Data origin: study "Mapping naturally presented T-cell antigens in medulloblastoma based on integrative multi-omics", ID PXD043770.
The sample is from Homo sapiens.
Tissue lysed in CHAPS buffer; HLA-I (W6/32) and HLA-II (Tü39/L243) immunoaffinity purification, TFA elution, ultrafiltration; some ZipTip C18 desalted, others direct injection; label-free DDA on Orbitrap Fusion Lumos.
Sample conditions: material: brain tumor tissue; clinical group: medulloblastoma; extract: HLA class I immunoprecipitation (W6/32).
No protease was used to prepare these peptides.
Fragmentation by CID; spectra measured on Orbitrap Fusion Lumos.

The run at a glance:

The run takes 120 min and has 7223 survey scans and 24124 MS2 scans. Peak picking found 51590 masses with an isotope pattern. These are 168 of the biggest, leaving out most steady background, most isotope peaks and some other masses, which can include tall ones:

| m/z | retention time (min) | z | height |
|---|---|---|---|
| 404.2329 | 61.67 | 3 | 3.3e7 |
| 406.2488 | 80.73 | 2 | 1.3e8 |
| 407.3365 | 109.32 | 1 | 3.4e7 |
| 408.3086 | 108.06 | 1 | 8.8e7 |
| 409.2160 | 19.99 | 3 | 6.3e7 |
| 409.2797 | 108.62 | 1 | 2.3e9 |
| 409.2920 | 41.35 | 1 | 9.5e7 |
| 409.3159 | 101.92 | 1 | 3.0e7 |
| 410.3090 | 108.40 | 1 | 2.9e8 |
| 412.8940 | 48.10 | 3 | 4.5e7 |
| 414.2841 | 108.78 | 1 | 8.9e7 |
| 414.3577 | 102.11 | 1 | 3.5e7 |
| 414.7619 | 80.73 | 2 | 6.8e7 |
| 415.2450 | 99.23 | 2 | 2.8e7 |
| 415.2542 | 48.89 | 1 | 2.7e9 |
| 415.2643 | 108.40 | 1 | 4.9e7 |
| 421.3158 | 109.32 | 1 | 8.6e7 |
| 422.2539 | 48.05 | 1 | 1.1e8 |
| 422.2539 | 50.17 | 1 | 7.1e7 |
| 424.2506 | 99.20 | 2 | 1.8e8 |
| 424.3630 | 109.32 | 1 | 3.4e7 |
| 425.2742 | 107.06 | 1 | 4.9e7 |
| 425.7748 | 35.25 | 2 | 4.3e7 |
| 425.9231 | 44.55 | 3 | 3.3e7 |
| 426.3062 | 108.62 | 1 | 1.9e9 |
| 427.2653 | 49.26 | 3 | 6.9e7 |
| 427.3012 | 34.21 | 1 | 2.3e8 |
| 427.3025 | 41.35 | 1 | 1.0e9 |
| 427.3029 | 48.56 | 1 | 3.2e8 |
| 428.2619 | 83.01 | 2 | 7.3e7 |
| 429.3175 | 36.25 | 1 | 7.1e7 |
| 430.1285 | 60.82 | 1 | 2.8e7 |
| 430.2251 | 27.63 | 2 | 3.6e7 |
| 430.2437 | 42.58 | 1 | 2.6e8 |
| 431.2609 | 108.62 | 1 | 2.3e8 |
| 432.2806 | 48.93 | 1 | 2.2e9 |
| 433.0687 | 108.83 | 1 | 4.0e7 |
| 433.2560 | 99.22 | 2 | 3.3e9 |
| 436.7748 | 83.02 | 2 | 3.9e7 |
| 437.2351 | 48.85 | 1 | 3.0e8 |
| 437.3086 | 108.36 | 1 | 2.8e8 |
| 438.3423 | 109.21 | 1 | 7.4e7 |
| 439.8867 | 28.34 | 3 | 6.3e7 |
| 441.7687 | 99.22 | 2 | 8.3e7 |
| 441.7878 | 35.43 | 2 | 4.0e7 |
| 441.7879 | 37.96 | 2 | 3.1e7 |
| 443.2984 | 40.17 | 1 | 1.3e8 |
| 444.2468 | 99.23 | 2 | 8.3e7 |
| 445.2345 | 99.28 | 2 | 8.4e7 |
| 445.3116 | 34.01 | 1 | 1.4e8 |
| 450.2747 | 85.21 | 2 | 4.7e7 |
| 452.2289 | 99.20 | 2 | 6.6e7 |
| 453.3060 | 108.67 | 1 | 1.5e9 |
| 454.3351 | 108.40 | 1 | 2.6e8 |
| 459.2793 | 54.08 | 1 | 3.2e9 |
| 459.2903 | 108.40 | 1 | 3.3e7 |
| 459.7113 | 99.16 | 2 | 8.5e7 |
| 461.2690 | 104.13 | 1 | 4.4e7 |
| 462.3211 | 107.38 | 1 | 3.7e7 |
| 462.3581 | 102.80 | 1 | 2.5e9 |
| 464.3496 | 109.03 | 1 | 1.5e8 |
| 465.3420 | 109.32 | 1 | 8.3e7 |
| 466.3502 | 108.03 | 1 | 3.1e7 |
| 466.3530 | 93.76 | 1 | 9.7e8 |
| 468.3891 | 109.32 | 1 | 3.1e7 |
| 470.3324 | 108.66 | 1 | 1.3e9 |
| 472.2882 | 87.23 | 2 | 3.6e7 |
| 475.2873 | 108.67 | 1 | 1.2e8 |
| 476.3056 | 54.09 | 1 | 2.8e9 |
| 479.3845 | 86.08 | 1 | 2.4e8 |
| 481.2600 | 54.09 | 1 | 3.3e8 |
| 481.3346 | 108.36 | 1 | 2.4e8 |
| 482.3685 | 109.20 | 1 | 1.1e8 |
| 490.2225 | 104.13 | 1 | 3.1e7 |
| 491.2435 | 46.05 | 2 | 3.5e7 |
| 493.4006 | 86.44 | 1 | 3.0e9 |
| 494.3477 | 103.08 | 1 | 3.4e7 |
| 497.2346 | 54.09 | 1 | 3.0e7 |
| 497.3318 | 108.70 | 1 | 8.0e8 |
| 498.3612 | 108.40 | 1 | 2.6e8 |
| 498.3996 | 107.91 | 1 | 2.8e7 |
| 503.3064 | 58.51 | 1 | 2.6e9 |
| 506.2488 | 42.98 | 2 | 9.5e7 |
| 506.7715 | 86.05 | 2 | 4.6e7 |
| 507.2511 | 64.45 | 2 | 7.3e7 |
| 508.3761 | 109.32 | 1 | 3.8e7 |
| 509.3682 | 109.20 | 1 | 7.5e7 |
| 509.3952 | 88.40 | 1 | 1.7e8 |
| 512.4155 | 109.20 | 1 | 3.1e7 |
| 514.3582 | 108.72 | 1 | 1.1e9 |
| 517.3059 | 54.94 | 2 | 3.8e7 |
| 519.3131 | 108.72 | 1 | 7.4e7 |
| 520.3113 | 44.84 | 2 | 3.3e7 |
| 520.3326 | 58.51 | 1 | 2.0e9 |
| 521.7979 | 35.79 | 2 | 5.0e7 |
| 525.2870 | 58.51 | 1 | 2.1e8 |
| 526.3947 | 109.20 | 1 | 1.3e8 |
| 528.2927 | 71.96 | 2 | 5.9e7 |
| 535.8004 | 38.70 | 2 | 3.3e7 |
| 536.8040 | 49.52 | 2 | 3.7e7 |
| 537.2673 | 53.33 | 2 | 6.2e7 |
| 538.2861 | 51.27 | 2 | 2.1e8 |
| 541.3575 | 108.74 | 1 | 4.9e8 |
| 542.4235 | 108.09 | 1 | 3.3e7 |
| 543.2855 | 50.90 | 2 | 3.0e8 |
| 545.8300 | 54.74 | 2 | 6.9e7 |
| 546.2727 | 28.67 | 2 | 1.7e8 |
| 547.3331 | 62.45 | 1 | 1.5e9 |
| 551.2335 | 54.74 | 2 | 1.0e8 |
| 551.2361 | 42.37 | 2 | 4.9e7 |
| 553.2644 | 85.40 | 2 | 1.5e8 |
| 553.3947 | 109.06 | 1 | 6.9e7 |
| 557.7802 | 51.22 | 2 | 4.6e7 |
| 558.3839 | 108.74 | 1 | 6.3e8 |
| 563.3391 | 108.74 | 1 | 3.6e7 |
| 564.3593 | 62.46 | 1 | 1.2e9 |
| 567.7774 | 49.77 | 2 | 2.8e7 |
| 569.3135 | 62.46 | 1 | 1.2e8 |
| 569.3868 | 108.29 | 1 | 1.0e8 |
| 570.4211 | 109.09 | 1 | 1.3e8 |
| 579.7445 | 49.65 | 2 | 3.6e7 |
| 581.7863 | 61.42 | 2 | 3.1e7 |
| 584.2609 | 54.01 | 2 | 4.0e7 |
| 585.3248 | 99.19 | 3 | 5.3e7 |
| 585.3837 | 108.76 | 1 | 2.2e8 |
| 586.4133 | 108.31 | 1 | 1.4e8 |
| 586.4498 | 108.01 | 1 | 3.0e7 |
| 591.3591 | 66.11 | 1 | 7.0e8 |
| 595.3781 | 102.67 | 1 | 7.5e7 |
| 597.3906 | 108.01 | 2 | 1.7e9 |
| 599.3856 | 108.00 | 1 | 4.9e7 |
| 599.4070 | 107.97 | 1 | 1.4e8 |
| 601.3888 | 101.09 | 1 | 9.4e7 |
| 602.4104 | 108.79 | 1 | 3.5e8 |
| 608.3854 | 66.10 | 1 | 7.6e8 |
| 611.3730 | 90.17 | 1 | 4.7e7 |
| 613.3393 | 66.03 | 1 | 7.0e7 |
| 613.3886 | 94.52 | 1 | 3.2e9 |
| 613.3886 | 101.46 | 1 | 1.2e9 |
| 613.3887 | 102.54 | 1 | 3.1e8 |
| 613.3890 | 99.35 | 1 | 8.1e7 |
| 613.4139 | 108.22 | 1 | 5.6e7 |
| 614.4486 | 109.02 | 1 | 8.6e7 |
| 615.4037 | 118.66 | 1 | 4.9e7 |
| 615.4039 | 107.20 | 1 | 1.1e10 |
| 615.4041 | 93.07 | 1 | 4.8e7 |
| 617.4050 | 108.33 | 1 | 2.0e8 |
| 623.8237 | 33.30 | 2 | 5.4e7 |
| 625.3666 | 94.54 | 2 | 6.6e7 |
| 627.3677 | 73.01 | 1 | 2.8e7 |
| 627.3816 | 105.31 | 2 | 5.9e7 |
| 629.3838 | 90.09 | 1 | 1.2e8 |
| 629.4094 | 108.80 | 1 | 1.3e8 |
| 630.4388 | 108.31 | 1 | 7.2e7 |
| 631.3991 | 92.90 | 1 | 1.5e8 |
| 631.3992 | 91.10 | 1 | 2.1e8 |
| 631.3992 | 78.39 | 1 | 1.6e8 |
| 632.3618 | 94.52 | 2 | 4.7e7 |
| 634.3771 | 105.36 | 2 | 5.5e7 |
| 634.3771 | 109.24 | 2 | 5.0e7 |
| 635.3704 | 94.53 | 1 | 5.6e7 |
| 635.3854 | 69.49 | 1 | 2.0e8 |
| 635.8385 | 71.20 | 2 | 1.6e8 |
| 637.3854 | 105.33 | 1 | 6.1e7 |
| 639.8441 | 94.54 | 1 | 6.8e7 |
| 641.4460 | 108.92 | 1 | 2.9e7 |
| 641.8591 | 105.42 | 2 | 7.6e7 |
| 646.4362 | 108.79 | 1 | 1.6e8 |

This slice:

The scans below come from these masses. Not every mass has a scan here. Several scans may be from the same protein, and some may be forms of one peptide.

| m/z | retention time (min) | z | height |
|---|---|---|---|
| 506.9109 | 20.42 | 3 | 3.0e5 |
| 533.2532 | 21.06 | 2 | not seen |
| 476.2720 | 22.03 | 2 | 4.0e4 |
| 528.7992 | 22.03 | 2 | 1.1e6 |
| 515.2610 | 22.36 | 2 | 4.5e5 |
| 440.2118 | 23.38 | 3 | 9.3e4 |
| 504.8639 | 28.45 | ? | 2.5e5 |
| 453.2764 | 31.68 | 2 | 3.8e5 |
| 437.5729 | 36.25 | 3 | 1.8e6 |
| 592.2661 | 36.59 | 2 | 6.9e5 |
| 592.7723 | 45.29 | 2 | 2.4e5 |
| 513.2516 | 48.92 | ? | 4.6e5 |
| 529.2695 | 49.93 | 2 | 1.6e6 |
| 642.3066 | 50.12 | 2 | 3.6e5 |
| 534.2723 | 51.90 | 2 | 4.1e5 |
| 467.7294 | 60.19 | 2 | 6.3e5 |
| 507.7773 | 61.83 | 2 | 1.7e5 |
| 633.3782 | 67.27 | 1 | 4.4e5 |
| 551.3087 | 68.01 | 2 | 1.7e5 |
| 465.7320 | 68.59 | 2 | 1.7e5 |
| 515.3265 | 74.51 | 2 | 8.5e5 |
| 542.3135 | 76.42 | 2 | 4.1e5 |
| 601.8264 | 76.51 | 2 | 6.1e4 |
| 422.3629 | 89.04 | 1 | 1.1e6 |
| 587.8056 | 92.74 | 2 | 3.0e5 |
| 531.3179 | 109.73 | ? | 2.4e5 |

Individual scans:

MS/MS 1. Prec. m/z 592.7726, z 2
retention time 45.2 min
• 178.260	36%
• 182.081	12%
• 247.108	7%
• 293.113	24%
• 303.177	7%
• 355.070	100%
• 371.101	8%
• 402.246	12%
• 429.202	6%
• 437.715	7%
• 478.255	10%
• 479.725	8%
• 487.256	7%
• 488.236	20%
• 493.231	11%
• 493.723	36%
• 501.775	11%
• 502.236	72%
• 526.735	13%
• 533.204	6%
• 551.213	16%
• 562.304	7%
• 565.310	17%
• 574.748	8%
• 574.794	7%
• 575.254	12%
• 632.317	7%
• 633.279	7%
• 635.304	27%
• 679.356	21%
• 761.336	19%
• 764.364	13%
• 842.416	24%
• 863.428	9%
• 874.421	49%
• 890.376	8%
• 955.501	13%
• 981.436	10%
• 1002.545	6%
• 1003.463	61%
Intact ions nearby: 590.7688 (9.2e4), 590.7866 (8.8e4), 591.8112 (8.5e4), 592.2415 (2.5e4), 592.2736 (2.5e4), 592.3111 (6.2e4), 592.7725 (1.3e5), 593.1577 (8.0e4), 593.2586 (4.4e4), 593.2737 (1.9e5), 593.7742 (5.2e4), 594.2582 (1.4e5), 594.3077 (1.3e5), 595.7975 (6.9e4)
Explained peaks:
y1: 182.081
b5: 633.279
b6: 761.336
b7: 874.421
b7(2+): 437.715
b8: 1003.463
b8(2+): 502.236
y2-H2O: 293.113
b7-NH3(2+): 429.202
b8-H2O(2+): 493.231
b8-NH3(2+): 493.723
Best candidate: FYHGQQLEY
Certainty: 98%
Next best: nothing close

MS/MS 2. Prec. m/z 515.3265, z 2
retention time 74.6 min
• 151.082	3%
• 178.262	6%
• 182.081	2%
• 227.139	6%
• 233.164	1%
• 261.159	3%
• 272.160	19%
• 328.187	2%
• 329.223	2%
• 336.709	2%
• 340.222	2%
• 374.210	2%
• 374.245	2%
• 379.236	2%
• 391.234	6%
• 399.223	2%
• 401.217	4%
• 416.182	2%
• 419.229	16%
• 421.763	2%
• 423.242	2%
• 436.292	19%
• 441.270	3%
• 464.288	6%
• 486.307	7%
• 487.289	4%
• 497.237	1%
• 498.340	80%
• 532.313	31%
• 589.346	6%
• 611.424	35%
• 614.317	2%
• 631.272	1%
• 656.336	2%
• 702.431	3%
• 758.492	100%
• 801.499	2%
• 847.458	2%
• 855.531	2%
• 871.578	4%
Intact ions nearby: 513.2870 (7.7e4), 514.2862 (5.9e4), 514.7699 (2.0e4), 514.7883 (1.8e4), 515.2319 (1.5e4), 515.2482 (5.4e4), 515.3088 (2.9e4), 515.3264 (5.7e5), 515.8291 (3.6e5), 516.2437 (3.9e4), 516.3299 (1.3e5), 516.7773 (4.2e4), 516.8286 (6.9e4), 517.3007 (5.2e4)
Explained peaks:
y4: 498.340
y5: 611.424
y6: 758.492
y7: 871.578
y7(2+): 436.292
b3: 272.160
b4: 419.229
b5: 532.313
b8: 855.531
b4-H2O: 401.217
a4: 391.234
IF-CO internal: 233.164
IF internal: 261.159
IFL internal: 374.245
Best candidate: TGIFLPILR
Certainty: 99%
Next best: nothing close

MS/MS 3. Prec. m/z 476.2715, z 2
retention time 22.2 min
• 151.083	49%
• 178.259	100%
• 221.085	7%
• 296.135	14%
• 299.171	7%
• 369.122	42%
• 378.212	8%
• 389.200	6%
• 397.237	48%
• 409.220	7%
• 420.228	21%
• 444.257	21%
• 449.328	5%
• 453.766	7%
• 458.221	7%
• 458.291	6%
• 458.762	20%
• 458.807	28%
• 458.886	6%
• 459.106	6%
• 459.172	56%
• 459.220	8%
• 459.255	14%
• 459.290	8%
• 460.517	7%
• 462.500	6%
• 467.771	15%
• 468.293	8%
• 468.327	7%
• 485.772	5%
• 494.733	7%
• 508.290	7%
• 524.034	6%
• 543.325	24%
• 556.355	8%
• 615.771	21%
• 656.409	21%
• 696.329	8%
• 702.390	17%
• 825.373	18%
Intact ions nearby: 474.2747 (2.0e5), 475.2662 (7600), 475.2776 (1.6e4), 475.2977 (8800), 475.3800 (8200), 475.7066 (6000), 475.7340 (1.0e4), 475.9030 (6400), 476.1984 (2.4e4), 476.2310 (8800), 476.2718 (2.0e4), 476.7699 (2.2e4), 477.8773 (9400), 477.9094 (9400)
Explained peaks:
y4: 444.257
y5: 543.325
y6: 656.409
y7(2+): 397.237
b3: 296.135
b4: 409.220
b5: 508.290
Best candidate: SAHLVPTAR
Certainty: 99%
Next best: nothing close

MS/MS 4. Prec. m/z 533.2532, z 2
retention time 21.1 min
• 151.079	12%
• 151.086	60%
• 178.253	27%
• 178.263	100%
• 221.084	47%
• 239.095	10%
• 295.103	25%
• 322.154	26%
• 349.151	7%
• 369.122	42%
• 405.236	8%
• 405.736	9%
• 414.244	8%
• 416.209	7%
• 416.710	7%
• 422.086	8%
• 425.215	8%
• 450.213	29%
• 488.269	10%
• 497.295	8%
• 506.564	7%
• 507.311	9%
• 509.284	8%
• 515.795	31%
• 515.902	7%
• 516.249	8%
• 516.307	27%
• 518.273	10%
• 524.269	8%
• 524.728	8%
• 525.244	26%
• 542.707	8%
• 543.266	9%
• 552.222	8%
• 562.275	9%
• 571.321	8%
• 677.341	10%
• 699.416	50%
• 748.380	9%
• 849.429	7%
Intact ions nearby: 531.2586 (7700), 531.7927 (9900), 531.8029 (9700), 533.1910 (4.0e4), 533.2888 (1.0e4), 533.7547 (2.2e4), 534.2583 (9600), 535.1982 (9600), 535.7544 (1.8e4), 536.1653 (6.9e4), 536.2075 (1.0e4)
Explained peaks:
y2: 322.154
y3: 450.213
y5: 677.341
y6: 748.380
y7: 849.429
y7(2+): 425.215
y7-H2O(2+): 416.209
y7-H2O(2+)+i: 416.710
Best candidate: SETANIQRM[+15.9949]
Certainty: 90%
Next best: nothing close

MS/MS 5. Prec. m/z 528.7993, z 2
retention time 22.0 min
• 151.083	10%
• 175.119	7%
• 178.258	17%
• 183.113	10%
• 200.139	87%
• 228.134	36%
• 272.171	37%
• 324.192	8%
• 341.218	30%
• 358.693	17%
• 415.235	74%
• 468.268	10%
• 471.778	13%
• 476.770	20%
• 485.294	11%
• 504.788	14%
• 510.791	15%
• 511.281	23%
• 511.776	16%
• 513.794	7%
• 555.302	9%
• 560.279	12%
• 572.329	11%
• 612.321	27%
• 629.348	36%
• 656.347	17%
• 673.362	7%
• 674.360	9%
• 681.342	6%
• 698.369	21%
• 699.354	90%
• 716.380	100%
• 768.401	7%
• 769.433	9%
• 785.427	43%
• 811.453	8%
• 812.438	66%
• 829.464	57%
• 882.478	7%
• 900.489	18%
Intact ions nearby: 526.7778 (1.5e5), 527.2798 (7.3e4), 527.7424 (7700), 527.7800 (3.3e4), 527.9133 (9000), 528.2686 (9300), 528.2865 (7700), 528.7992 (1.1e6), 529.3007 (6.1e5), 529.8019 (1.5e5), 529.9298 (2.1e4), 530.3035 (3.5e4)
Explained peaks:
y1: 175.119
y2: 272.171
y4: 485.294
y5: 572.329
y6: 629.348
y7: 716.380
y7(2+): 358.693
y8: 829.464
y8(2+): 415.235
y9(2+): 471.778
b2: 228.134
b3: 341.218
b8: 785.427
b9: 882.478
y4-NH3: 468.268
y5-NH3: 555.302
y6-NH3: 612.321
y7-H2O: 698.369
y7-NH3: 699.354
y8-H2O: 811.453
y8-NH3: 812.438
b3-NH3: 324.192
b8-NH3: 768.401
a2: 200.139
Best candidate: NIISGSGRPR
Certainty: 99%
Next best: nothing close

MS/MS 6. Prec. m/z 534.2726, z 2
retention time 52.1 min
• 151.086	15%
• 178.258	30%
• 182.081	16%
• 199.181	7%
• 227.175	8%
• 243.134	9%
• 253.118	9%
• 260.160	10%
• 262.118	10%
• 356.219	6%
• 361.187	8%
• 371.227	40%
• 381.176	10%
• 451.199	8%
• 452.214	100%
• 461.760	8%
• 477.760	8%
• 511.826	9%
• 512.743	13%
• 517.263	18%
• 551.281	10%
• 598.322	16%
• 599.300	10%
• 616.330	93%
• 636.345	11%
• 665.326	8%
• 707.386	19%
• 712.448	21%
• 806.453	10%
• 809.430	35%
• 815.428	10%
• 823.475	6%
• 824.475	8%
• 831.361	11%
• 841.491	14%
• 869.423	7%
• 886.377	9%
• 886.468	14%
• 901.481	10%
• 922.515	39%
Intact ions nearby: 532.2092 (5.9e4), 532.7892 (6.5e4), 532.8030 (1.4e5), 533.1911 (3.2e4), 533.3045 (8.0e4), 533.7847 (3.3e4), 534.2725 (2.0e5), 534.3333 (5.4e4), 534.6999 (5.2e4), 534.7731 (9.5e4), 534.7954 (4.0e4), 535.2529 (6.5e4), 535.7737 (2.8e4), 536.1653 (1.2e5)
Explained peaks:
y1: 182.081
y2: 253.118
y3: 381.176
y4: 452.214
y5: 551.281
y6: 665.326
b5: 517.263
b6: 616.330
b8: 815.428
b9: 886.468
b6-H2O: 598.322
b6-NH3: 599.300
Best candidate: STTLNVAQAY
Certainty: 99%
Next best: nothing close

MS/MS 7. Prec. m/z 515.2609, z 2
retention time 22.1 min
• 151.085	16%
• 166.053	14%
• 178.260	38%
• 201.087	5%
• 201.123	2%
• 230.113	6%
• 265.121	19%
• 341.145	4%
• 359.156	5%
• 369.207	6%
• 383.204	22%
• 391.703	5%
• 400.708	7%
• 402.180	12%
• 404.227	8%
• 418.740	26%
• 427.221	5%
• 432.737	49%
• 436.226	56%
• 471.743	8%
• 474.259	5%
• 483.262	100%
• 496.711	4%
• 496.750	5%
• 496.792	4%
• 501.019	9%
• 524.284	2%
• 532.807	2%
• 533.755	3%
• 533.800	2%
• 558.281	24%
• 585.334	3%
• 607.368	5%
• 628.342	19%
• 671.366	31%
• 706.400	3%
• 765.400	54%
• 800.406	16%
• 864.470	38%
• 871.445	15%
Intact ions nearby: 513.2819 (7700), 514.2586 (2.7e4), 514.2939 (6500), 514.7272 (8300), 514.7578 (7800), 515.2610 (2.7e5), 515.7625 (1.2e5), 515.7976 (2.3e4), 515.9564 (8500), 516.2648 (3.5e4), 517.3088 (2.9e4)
Explained peaks:
y1: 166.053
y2: 265.121
y3: 402.180
y4: 558.281
y5: 671.366
y6: 800.406
y6(2+): 400.708
y7: 871.445
y7(2+): 436.226
y8(2+): 471.743
b3: 230.113
b4: 359.156
b6: 628.342
b7: 765.400
b7(2+): 383.204
b8: 864.470
b8(2+): 432.737
y2-CH4SO: 201.123
y5-CH4SO: 607.368
y6-H2O(2+): 391.703
y7-CH4SO(2+): 404.227
y7-H2O(2+): 427.221
b4-H2O: 341.145
precursor-CH4SO(2+): 483.262
AE internal: 201.087
Best candidate: SAAELRHVM[+15.9949]
Certainty: 99%
Next best: nothing close

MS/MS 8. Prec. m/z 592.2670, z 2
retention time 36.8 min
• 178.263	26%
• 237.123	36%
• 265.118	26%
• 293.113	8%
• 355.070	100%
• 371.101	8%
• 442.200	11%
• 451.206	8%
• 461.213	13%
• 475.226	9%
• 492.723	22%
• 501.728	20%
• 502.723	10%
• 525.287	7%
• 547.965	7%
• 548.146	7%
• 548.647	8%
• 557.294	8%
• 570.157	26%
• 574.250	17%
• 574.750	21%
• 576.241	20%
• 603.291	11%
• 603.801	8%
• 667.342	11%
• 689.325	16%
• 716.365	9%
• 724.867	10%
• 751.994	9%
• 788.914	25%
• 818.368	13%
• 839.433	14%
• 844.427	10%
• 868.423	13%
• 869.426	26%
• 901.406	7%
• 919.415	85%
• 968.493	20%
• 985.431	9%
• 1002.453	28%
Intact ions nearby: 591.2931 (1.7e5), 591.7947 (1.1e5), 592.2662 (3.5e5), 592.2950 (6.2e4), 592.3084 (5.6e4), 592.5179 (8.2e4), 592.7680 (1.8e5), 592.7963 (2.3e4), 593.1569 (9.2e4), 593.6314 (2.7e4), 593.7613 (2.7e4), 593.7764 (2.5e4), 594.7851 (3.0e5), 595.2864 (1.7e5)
Explained peaks:
y4: 576.241
y5: 689.325
y6: 818.368
y7: 919.415
b2: 265.118
b8: 1002.453
b8(2+): 501.728
y2-H2O: 293.113
y7-H2O: 901.406
y7-H2O(2+): 451.206
b8-NH3: 985.431
b8-H2O(2+): 492.723
a2: 237.123
Best candidate: TYTEIHQEY
Certainty: 99%
Next best: nothing close

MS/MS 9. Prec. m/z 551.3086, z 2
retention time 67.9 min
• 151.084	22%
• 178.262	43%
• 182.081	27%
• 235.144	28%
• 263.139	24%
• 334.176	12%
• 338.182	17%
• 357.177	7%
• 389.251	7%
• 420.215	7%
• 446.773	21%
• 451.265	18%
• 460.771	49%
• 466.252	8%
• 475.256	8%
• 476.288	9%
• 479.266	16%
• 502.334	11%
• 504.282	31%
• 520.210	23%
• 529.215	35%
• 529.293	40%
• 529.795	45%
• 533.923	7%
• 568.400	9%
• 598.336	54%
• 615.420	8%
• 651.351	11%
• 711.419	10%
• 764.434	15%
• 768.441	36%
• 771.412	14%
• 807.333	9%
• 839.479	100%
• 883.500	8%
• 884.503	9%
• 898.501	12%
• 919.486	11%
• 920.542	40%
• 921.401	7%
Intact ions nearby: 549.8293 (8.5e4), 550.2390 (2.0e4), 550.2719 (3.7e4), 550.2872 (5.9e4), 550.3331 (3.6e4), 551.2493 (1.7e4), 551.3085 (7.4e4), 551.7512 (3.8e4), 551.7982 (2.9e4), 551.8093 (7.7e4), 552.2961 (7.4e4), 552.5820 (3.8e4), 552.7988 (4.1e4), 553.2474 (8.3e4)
Explained peaks:
y1: 182.081
y2: 338.182
y3: 451.265
y4: 598.336
y5: 711.419
y6: 768.441
y7: 839.479
b2: 263.139
b3: 334.176
b5: 504.282
b6: 651.351
b7: 764.434
b8: 920.542
b8(2+): 460.771
a2: 235.144
a5: 476.288
Best candidate: VYAGLFLRY
Certainty: 99%
Next best: nothing close

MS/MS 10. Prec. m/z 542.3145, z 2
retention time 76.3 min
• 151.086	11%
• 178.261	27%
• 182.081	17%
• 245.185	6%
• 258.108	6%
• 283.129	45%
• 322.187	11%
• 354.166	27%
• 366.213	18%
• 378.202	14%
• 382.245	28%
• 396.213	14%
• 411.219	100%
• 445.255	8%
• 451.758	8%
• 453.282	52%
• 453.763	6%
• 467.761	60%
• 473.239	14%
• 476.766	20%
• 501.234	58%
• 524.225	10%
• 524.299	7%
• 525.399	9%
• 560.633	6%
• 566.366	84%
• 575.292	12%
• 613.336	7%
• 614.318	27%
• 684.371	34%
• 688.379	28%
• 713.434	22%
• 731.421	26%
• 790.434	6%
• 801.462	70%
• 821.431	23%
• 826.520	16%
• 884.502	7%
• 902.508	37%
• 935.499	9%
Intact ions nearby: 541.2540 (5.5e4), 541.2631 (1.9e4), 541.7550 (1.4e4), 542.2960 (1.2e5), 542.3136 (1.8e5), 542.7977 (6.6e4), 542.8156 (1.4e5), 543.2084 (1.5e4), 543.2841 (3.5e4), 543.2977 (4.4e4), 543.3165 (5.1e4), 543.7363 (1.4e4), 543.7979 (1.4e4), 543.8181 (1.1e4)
Explained peaks:
y2: 245.185
y3: 382.245
y4: 453.282
y5: 566.366
y6: 713.434
y7: 826.520
b2: 258.108
b8(2+): 476.766
b3-NH3: 354.166
b4-NH3: 501.234
b5-H2O: 613.336
b5-NH3: 614.318
b6-H2O: 684.371
b7-H2O: 821.431
b7-H2O(2+): 411.219
b8-NH3: 935.499
b8-H2O(2+): 467.761
LAH internal: 322.187
Best candidate: QELFLAHIL
Certainty: 99%
Next best: nothing close

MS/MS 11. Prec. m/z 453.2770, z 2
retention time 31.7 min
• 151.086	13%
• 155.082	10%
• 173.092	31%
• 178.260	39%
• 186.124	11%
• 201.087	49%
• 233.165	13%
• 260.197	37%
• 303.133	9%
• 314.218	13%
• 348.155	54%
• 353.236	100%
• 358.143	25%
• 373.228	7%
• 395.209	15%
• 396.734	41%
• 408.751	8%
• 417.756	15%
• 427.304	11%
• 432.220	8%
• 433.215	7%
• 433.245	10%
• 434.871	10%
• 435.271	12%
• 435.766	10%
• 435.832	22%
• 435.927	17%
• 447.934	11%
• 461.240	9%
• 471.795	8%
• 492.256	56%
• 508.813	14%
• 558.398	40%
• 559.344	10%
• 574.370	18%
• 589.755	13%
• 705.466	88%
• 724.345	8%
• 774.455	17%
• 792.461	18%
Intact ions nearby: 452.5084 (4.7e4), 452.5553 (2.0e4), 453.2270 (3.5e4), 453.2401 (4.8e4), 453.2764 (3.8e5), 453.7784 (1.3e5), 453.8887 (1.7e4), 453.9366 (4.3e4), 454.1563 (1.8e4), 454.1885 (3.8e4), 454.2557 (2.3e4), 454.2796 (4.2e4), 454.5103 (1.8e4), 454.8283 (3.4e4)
Explained peaks:
y2: 260.197
y5: 558.398
y6: 705.466
y6(2+): 353.236
y7(2+): 417.756
b2: 201.087
b3: 348.155
b4: 461.240
b7: 774.455
y4-H2O: 427.304
y7-H2O(2+): 408.751
a2: 173.092
a4: 433.245
GK internal: 186.124
GKK internal: 314.218
Best candidate: AEFIGKKL
Certainty: 99%
Next best: nothing close

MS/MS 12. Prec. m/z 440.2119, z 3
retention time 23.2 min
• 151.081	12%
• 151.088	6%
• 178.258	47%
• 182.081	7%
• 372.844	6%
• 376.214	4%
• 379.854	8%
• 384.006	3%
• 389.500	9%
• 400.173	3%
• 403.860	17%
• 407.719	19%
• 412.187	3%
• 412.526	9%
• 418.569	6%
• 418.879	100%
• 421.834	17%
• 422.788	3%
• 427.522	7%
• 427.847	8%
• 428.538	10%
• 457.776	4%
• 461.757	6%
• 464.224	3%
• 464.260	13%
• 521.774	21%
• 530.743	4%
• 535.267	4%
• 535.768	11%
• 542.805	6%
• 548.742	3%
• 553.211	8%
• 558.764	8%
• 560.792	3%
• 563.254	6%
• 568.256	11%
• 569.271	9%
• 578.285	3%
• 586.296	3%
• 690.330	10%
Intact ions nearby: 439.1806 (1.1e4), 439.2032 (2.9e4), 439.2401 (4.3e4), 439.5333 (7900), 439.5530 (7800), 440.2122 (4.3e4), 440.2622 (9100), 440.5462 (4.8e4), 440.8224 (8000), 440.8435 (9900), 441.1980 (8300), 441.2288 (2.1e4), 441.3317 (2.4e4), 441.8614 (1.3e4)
Explained peaks:
y1: 182.081
y7(2+): 407.719
y8(2+): 464.260
y9(2+): 521.774
y10(2+): 586.296
b10(2+): 569.271
precursor-CH4SO(3+): 418.879
Best candidate: M[+15.9949]EDIPGRGHKY
Certainty: 99%
Next best: nothing close

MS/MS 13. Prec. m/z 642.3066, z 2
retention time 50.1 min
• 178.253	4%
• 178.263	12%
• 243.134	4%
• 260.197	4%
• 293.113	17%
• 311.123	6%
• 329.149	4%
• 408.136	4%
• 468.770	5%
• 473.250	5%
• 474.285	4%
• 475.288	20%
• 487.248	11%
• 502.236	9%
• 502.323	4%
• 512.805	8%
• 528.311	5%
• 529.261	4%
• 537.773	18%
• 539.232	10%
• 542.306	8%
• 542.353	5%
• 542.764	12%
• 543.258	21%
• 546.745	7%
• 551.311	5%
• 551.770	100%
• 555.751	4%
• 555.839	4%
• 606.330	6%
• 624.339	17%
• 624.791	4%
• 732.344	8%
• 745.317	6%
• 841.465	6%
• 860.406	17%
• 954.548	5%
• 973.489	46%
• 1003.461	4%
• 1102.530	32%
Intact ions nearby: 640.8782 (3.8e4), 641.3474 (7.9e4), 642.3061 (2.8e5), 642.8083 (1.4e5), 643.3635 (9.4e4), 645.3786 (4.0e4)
Against scan 1, this peptide measures about 99.07 Da heavier. Moved by the same mass, divided by the ion's charge: that scan's b5 to 732.344 (b6 here), b6 to 860.406 (b7 here), b7 to 973.489 (b8 here), b7(2+) to 487.248 (b8(2+) here), b8 to 1102.530 (b9 here).
Explained peaks:
y2: 311.123
b6: 732.344
b7: 860.406
b8: 973.489
b8(2+): 487.248
b9: 1102.530
b9(2+): 551.770
y2-H2O: 293.113
b4-H2O: 529.261
b9-H2O(2+): 542.764
b9-NH3(2+): 543.258
LE internal: 243.134
Best candidate: VFYHGQQLEY
Certainty: 90%
Next best: nothing close

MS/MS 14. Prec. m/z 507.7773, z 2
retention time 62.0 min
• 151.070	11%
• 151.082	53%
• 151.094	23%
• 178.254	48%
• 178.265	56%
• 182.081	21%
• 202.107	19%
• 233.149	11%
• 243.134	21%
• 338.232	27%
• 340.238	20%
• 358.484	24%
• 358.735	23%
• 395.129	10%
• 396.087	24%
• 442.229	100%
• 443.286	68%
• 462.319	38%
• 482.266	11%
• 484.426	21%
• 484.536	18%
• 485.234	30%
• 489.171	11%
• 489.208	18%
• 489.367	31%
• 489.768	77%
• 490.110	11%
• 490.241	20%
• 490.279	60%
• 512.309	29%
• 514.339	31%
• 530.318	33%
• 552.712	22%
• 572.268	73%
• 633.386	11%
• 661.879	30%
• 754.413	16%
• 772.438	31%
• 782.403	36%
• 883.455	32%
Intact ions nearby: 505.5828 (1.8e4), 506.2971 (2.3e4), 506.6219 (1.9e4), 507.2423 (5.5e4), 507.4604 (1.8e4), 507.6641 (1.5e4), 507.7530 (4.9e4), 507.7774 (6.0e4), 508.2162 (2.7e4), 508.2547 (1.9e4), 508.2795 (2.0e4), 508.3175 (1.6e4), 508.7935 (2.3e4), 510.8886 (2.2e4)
Explained peaks:
y2: 233.149
y4: 443.286
y5: 530.318
b4: 485.234
b5: 572.268
b7: 782.403
b8: 883.455
y5-H2O: 512.309
a7: 754.413
Best candidate: QEQVSPLTL
Certainty: 98%
Next best: nothing close

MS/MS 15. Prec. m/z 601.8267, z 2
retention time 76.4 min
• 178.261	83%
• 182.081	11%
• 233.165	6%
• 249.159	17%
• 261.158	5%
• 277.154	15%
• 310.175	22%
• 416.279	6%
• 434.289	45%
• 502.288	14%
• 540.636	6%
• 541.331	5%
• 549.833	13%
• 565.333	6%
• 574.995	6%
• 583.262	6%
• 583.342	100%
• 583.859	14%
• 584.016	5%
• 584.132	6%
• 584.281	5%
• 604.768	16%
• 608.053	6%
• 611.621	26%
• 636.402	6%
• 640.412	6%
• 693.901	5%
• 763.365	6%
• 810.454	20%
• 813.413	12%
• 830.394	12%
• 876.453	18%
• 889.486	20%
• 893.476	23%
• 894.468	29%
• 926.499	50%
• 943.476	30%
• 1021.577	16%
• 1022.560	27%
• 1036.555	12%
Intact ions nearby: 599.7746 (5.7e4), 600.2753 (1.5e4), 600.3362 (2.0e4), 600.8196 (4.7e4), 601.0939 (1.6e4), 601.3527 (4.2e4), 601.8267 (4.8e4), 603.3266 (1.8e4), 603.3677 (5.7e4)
Explained peaks:
y1: 182.081
y2: 310.175
y6: 813.413
y7: 926.499
b2: 277.154
b7: 893.476
b8: 1021.577
y8-NH3: 1022.560
b6-NH3: 763.365
b7-NH3: 876.453
b8-H2O(2+): 502.288
a2: 249.159
Best candidate: YLLENFIKY
Certainty: 95%
Next best: nothing close

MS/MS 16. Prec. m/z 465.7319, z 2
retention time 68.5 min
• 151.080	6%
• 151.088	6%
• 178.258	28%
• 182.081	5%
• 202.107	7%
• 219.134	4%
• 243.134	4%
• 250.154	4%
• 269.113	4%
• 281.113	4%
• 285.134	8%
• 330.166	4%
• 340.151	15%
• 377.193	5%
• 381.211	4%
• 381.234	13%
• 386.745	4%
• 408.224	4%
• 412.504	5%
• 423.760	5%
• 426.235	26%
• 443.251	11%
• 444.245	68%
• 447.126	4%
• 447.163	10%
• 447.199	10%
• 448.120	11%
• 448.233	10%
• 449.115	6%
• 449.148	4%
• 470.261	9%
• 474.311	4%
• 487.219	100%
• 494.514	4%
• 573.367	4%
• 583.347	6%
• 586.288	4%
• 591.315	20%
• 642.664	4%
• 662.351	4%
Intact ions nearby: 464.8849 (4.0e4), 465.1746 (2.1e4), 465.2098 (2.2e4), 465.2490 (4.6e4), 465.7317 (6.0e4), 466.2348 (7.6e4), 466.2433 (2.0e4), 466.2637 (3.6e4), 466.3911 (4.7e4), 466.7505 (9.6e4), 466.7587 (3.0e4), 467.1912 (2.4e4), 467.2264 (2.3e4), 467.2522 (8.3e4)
Explained peaks:
y1: 182.081
y2: 269.113
y3: 340.151
y4: 487.219
y5: 586.288
b5: 444.245
b6: 591.315
b7: 662.351
b5-H2O: 426.235
Best candidate: GSLSVFASY
Certainty: 95%
Next best: nothing close

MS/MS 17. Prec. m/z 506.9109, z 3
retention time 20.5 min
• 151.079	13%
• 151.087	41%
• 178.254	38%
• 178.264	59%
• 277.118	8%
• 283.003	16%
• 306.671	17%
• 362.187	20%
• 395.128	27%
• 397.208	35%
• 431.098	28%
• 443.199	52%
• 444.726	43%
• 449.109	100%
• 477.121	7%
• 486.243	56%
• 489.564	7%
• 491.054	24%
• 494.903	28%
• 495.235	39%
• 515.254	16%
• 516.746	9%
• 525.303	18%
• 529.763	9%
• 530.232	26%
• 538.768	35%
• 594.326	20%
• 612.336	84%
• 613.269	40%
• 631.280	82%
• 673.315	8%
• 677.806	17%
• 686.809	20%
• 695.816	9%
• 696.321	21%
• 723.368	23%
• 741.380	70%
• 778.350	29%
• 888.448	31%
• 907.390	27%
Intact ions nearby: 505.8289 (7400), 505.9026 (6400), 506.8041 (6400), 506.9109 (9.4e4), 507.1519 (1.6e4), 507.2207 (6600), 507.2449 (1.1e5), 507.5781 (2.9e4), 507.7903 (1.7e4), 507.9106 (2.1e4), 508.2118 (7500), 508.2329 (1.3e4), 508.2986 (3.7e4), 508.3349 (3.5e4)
Explained peaks: nothing assigned
Best candidate: unknown

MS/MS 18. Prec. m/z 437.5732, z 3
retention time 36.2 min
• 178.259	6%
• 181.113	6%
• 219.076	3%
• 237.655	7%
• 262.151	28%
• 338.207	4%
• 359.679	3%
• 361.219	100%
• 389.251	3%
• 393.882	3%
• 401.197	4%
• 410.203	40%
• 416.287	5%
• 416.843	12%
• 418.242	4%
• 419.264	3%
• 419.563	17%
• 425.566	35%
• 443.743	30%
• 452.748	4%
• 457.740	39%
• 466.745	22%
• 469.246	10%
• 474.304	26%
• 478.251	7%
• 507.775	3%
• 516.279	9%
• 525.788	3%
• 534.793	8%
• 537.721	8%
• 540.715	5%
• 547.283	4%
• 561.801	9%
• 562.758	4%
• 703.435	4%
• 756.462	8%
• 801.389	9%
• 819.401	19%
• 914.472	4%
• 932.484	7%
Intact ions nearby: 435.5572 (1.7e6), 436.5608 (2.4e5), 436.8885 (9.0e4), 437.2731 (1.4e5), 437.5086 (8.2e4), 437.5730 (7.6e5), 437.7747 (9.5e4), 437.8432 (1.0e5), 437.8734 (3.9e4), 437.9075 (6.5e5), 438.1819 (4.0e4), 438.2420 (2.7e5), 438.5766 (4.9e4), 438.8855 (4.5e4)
Explained peaks: nothing assigned
Best candidate: no peptide assigned

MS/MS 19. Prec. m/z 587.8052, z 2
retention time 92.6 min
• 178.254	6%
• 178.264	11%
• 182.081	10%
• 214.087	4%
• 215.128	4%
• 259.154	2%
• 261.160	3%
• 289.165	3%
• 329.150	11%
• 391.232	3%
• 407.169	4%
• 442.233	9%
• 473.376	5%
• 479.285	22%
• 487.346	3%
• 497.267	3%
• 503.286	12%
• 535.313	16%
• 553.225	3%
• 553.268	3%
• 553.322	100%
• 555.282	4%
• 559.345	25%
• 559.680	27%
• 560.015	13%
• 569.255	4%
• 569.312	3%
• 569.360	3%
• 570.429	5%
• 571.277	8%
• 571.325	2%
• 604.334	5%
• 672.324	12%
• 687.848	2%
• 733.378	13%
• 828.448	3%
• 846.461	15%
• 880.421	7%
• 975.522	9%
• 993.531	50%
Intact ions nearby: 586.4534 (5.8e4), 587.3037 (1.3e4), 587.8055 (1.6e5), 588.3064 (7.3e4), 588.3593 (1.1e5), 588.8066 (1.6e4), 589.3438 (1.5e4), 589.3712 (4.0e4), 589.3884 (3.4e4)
Explained peaks:
y1: 182.081
y2: 329.150
y3: 442.233
y4: 571.277
y5: 672.324
b2: 261.160
b4: 503.286
b5: 604.334
b6: 733.378
b7: 846.461
b8: 993.531
y4-H2O: 553.268
b7-H2O: 828.448
b8-H2O: 975.522
Best candidate: IFLETELFY
Certainty: 99%
Next best: nothing close

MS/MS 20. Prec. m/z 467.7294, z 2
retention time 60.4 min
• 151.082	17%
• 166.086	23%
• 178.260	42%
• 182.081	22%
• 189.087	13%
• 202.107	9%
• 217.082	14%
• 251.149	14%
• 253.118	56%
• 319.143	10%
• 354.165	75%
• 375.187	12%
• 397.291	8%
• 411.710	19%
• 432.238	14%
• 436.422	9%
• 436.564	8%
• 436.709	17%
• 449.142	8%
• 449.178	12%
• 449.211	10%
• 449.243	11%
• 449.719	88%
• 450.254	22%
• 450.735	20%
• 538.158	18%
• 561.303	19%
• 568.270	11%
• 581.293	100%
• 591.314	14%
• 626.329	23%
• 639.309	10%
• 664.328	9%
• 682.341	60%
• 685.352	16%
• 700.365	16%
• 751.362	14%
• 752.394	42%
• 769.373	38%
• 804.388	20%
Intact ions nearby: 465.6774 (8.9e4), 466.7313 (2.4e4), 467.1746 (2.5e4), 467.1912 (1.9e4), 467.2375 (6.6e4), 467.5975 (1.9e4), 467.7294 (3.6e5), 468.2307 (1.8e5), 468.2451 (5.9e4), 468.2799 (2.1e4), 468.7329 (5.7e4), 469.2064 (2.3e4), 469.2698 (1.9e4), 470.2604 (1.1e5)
Explained peaks:
y1: 166.086
y2: 253.118
y3: 354.165
b2: 217.082
b6: 581.293
b7: 682.341
b8: 769.373
y4-H2O: 449.243
y7-H2O: 700.365
b7-H2O: 664.328
b8-H2O: 751.362
a2: 189.087
Best candidate: SEGPPLTSF
Certainty: 99%
Next best: nothing close

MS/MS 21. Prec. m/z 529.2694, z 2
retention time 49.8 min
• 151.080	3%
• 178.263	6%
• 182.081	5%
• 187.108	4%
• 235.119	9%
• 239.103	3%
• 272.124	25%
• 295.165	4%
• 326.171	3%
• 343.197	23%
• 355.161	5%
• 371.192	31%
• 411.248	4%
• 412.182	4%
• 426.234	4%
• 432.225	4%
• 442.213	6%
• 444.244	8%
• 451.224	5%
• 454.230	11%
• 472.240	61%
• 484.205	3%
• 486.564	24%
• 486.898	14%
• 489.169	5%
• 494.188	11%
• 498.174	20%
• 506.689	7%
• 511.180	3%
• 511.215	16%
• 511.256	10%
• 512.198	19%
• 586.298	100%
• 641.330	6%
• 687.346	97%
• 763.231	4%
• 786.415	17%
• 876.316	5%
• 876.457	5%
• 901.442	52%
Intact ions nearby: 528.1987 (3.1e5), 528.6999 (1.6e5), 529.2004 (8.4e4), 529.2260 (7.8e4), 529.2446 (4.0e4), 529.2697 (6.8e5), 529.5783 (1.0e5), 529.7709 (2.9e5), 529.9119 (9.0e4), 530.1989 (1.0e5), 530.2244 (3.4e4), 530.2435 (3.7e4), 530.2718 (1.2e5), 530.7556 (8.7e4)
Explained peaks:
y1: 182.081
y2: 295.165
y3: 432.225
y5: 586.298
y6: 687.346
y7: 786.415
y8: 901.442
y8(2+): 451.224
b3: 272.124
b4: 371.192
b5: 472.240
b9: 876.457
b5-H2O: 454.230
b6-H2O: 511.256
a4: 343.197
a5: 444.244
PH internal: 235.119
Best candidate: GVDVTGPHLY
Certainty: 99%
Next best: nothing close

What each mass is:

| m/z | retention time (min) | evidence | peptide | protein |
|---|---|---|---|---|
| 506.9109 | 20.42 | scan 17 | not assigned | - |
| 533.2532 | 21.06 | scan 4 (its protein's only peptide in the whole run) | SETANIQRM[+15.9949] | SYNPO2 (rests on one peptide) |
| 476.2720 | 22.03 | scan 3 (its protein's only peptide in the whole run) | SAHLVPTAR | OBSL1 (rests on one peptide) |
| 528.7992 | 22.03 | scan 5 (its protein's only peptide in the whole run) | NIISGSGRPR | HIRIP3 (rests on one peptide) |
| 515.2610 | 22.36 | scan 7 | SAAELRHVM[+15.9949] | CALM1 (or a close relative) |
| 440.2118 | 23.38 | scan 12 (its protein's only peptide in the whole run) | M[+15.9949]EDIPGRGHKY | LXN (rests on one peptide) |
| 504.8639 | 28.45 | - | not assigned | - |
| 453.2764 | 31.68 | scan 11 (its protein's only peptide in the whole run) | AEFIGKKL | SULT1C4 (rests on one peptide) |
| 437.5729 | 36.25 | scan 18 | not assigned | - |
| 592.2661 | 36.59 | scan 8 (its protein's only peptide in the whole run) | TYTEIHQEY | CFAP36 (rests on one peptide) |
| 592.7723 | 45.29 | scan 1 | FYHGQQLEY | ADCY8 |
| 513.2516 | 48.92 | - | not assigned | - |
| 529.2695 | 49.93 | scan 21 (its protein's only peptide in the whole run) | GVDVTGPHLY | PSMB7 (rests on one peptide) |
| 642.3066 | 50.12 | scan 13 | VFYHGQQLEY | ADCY8 |
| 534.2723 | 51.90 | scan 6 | STTLNVAQAY | MYO1B |
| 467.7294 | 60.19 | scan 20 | SEGPPLTSF | UBR5 |
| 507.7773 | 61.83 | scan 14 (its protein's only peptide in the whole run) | QEQVSPLTL | SERPINF2 (rests on one peptide) |
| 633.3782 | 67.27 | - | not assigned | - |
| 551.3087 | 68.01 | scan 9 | VYAGLFLRY | ADCY8 |
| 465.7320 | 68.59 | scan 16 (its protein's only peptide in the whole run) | GSLSVFASY | MFSD13A (rests on one peptide) |
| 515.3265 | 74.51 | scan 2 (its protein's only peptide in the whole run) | TGIFLPILR | MCM7 (rests on one peptide) |
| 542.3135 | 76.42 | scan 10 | QELFLAHIL | PARP1 |
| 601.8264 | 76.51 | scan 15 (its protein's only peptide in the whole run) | YLLENFIKY | ENTPD2 (rests on one peptide) |
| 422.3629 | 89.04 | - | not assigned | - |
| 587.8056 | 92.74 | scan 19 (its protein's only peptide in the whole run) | IFLETELFY | ATP5F1A (rests on one peptide) |
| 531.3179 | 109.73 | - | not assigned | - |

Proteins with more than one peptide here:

- Scans 1, 9 and 13: 3 peptides of Adenylate cyclase type 8 (ADCY8, P40145). These scans cover residues 876-884 and 912-921 of its 1251 residues.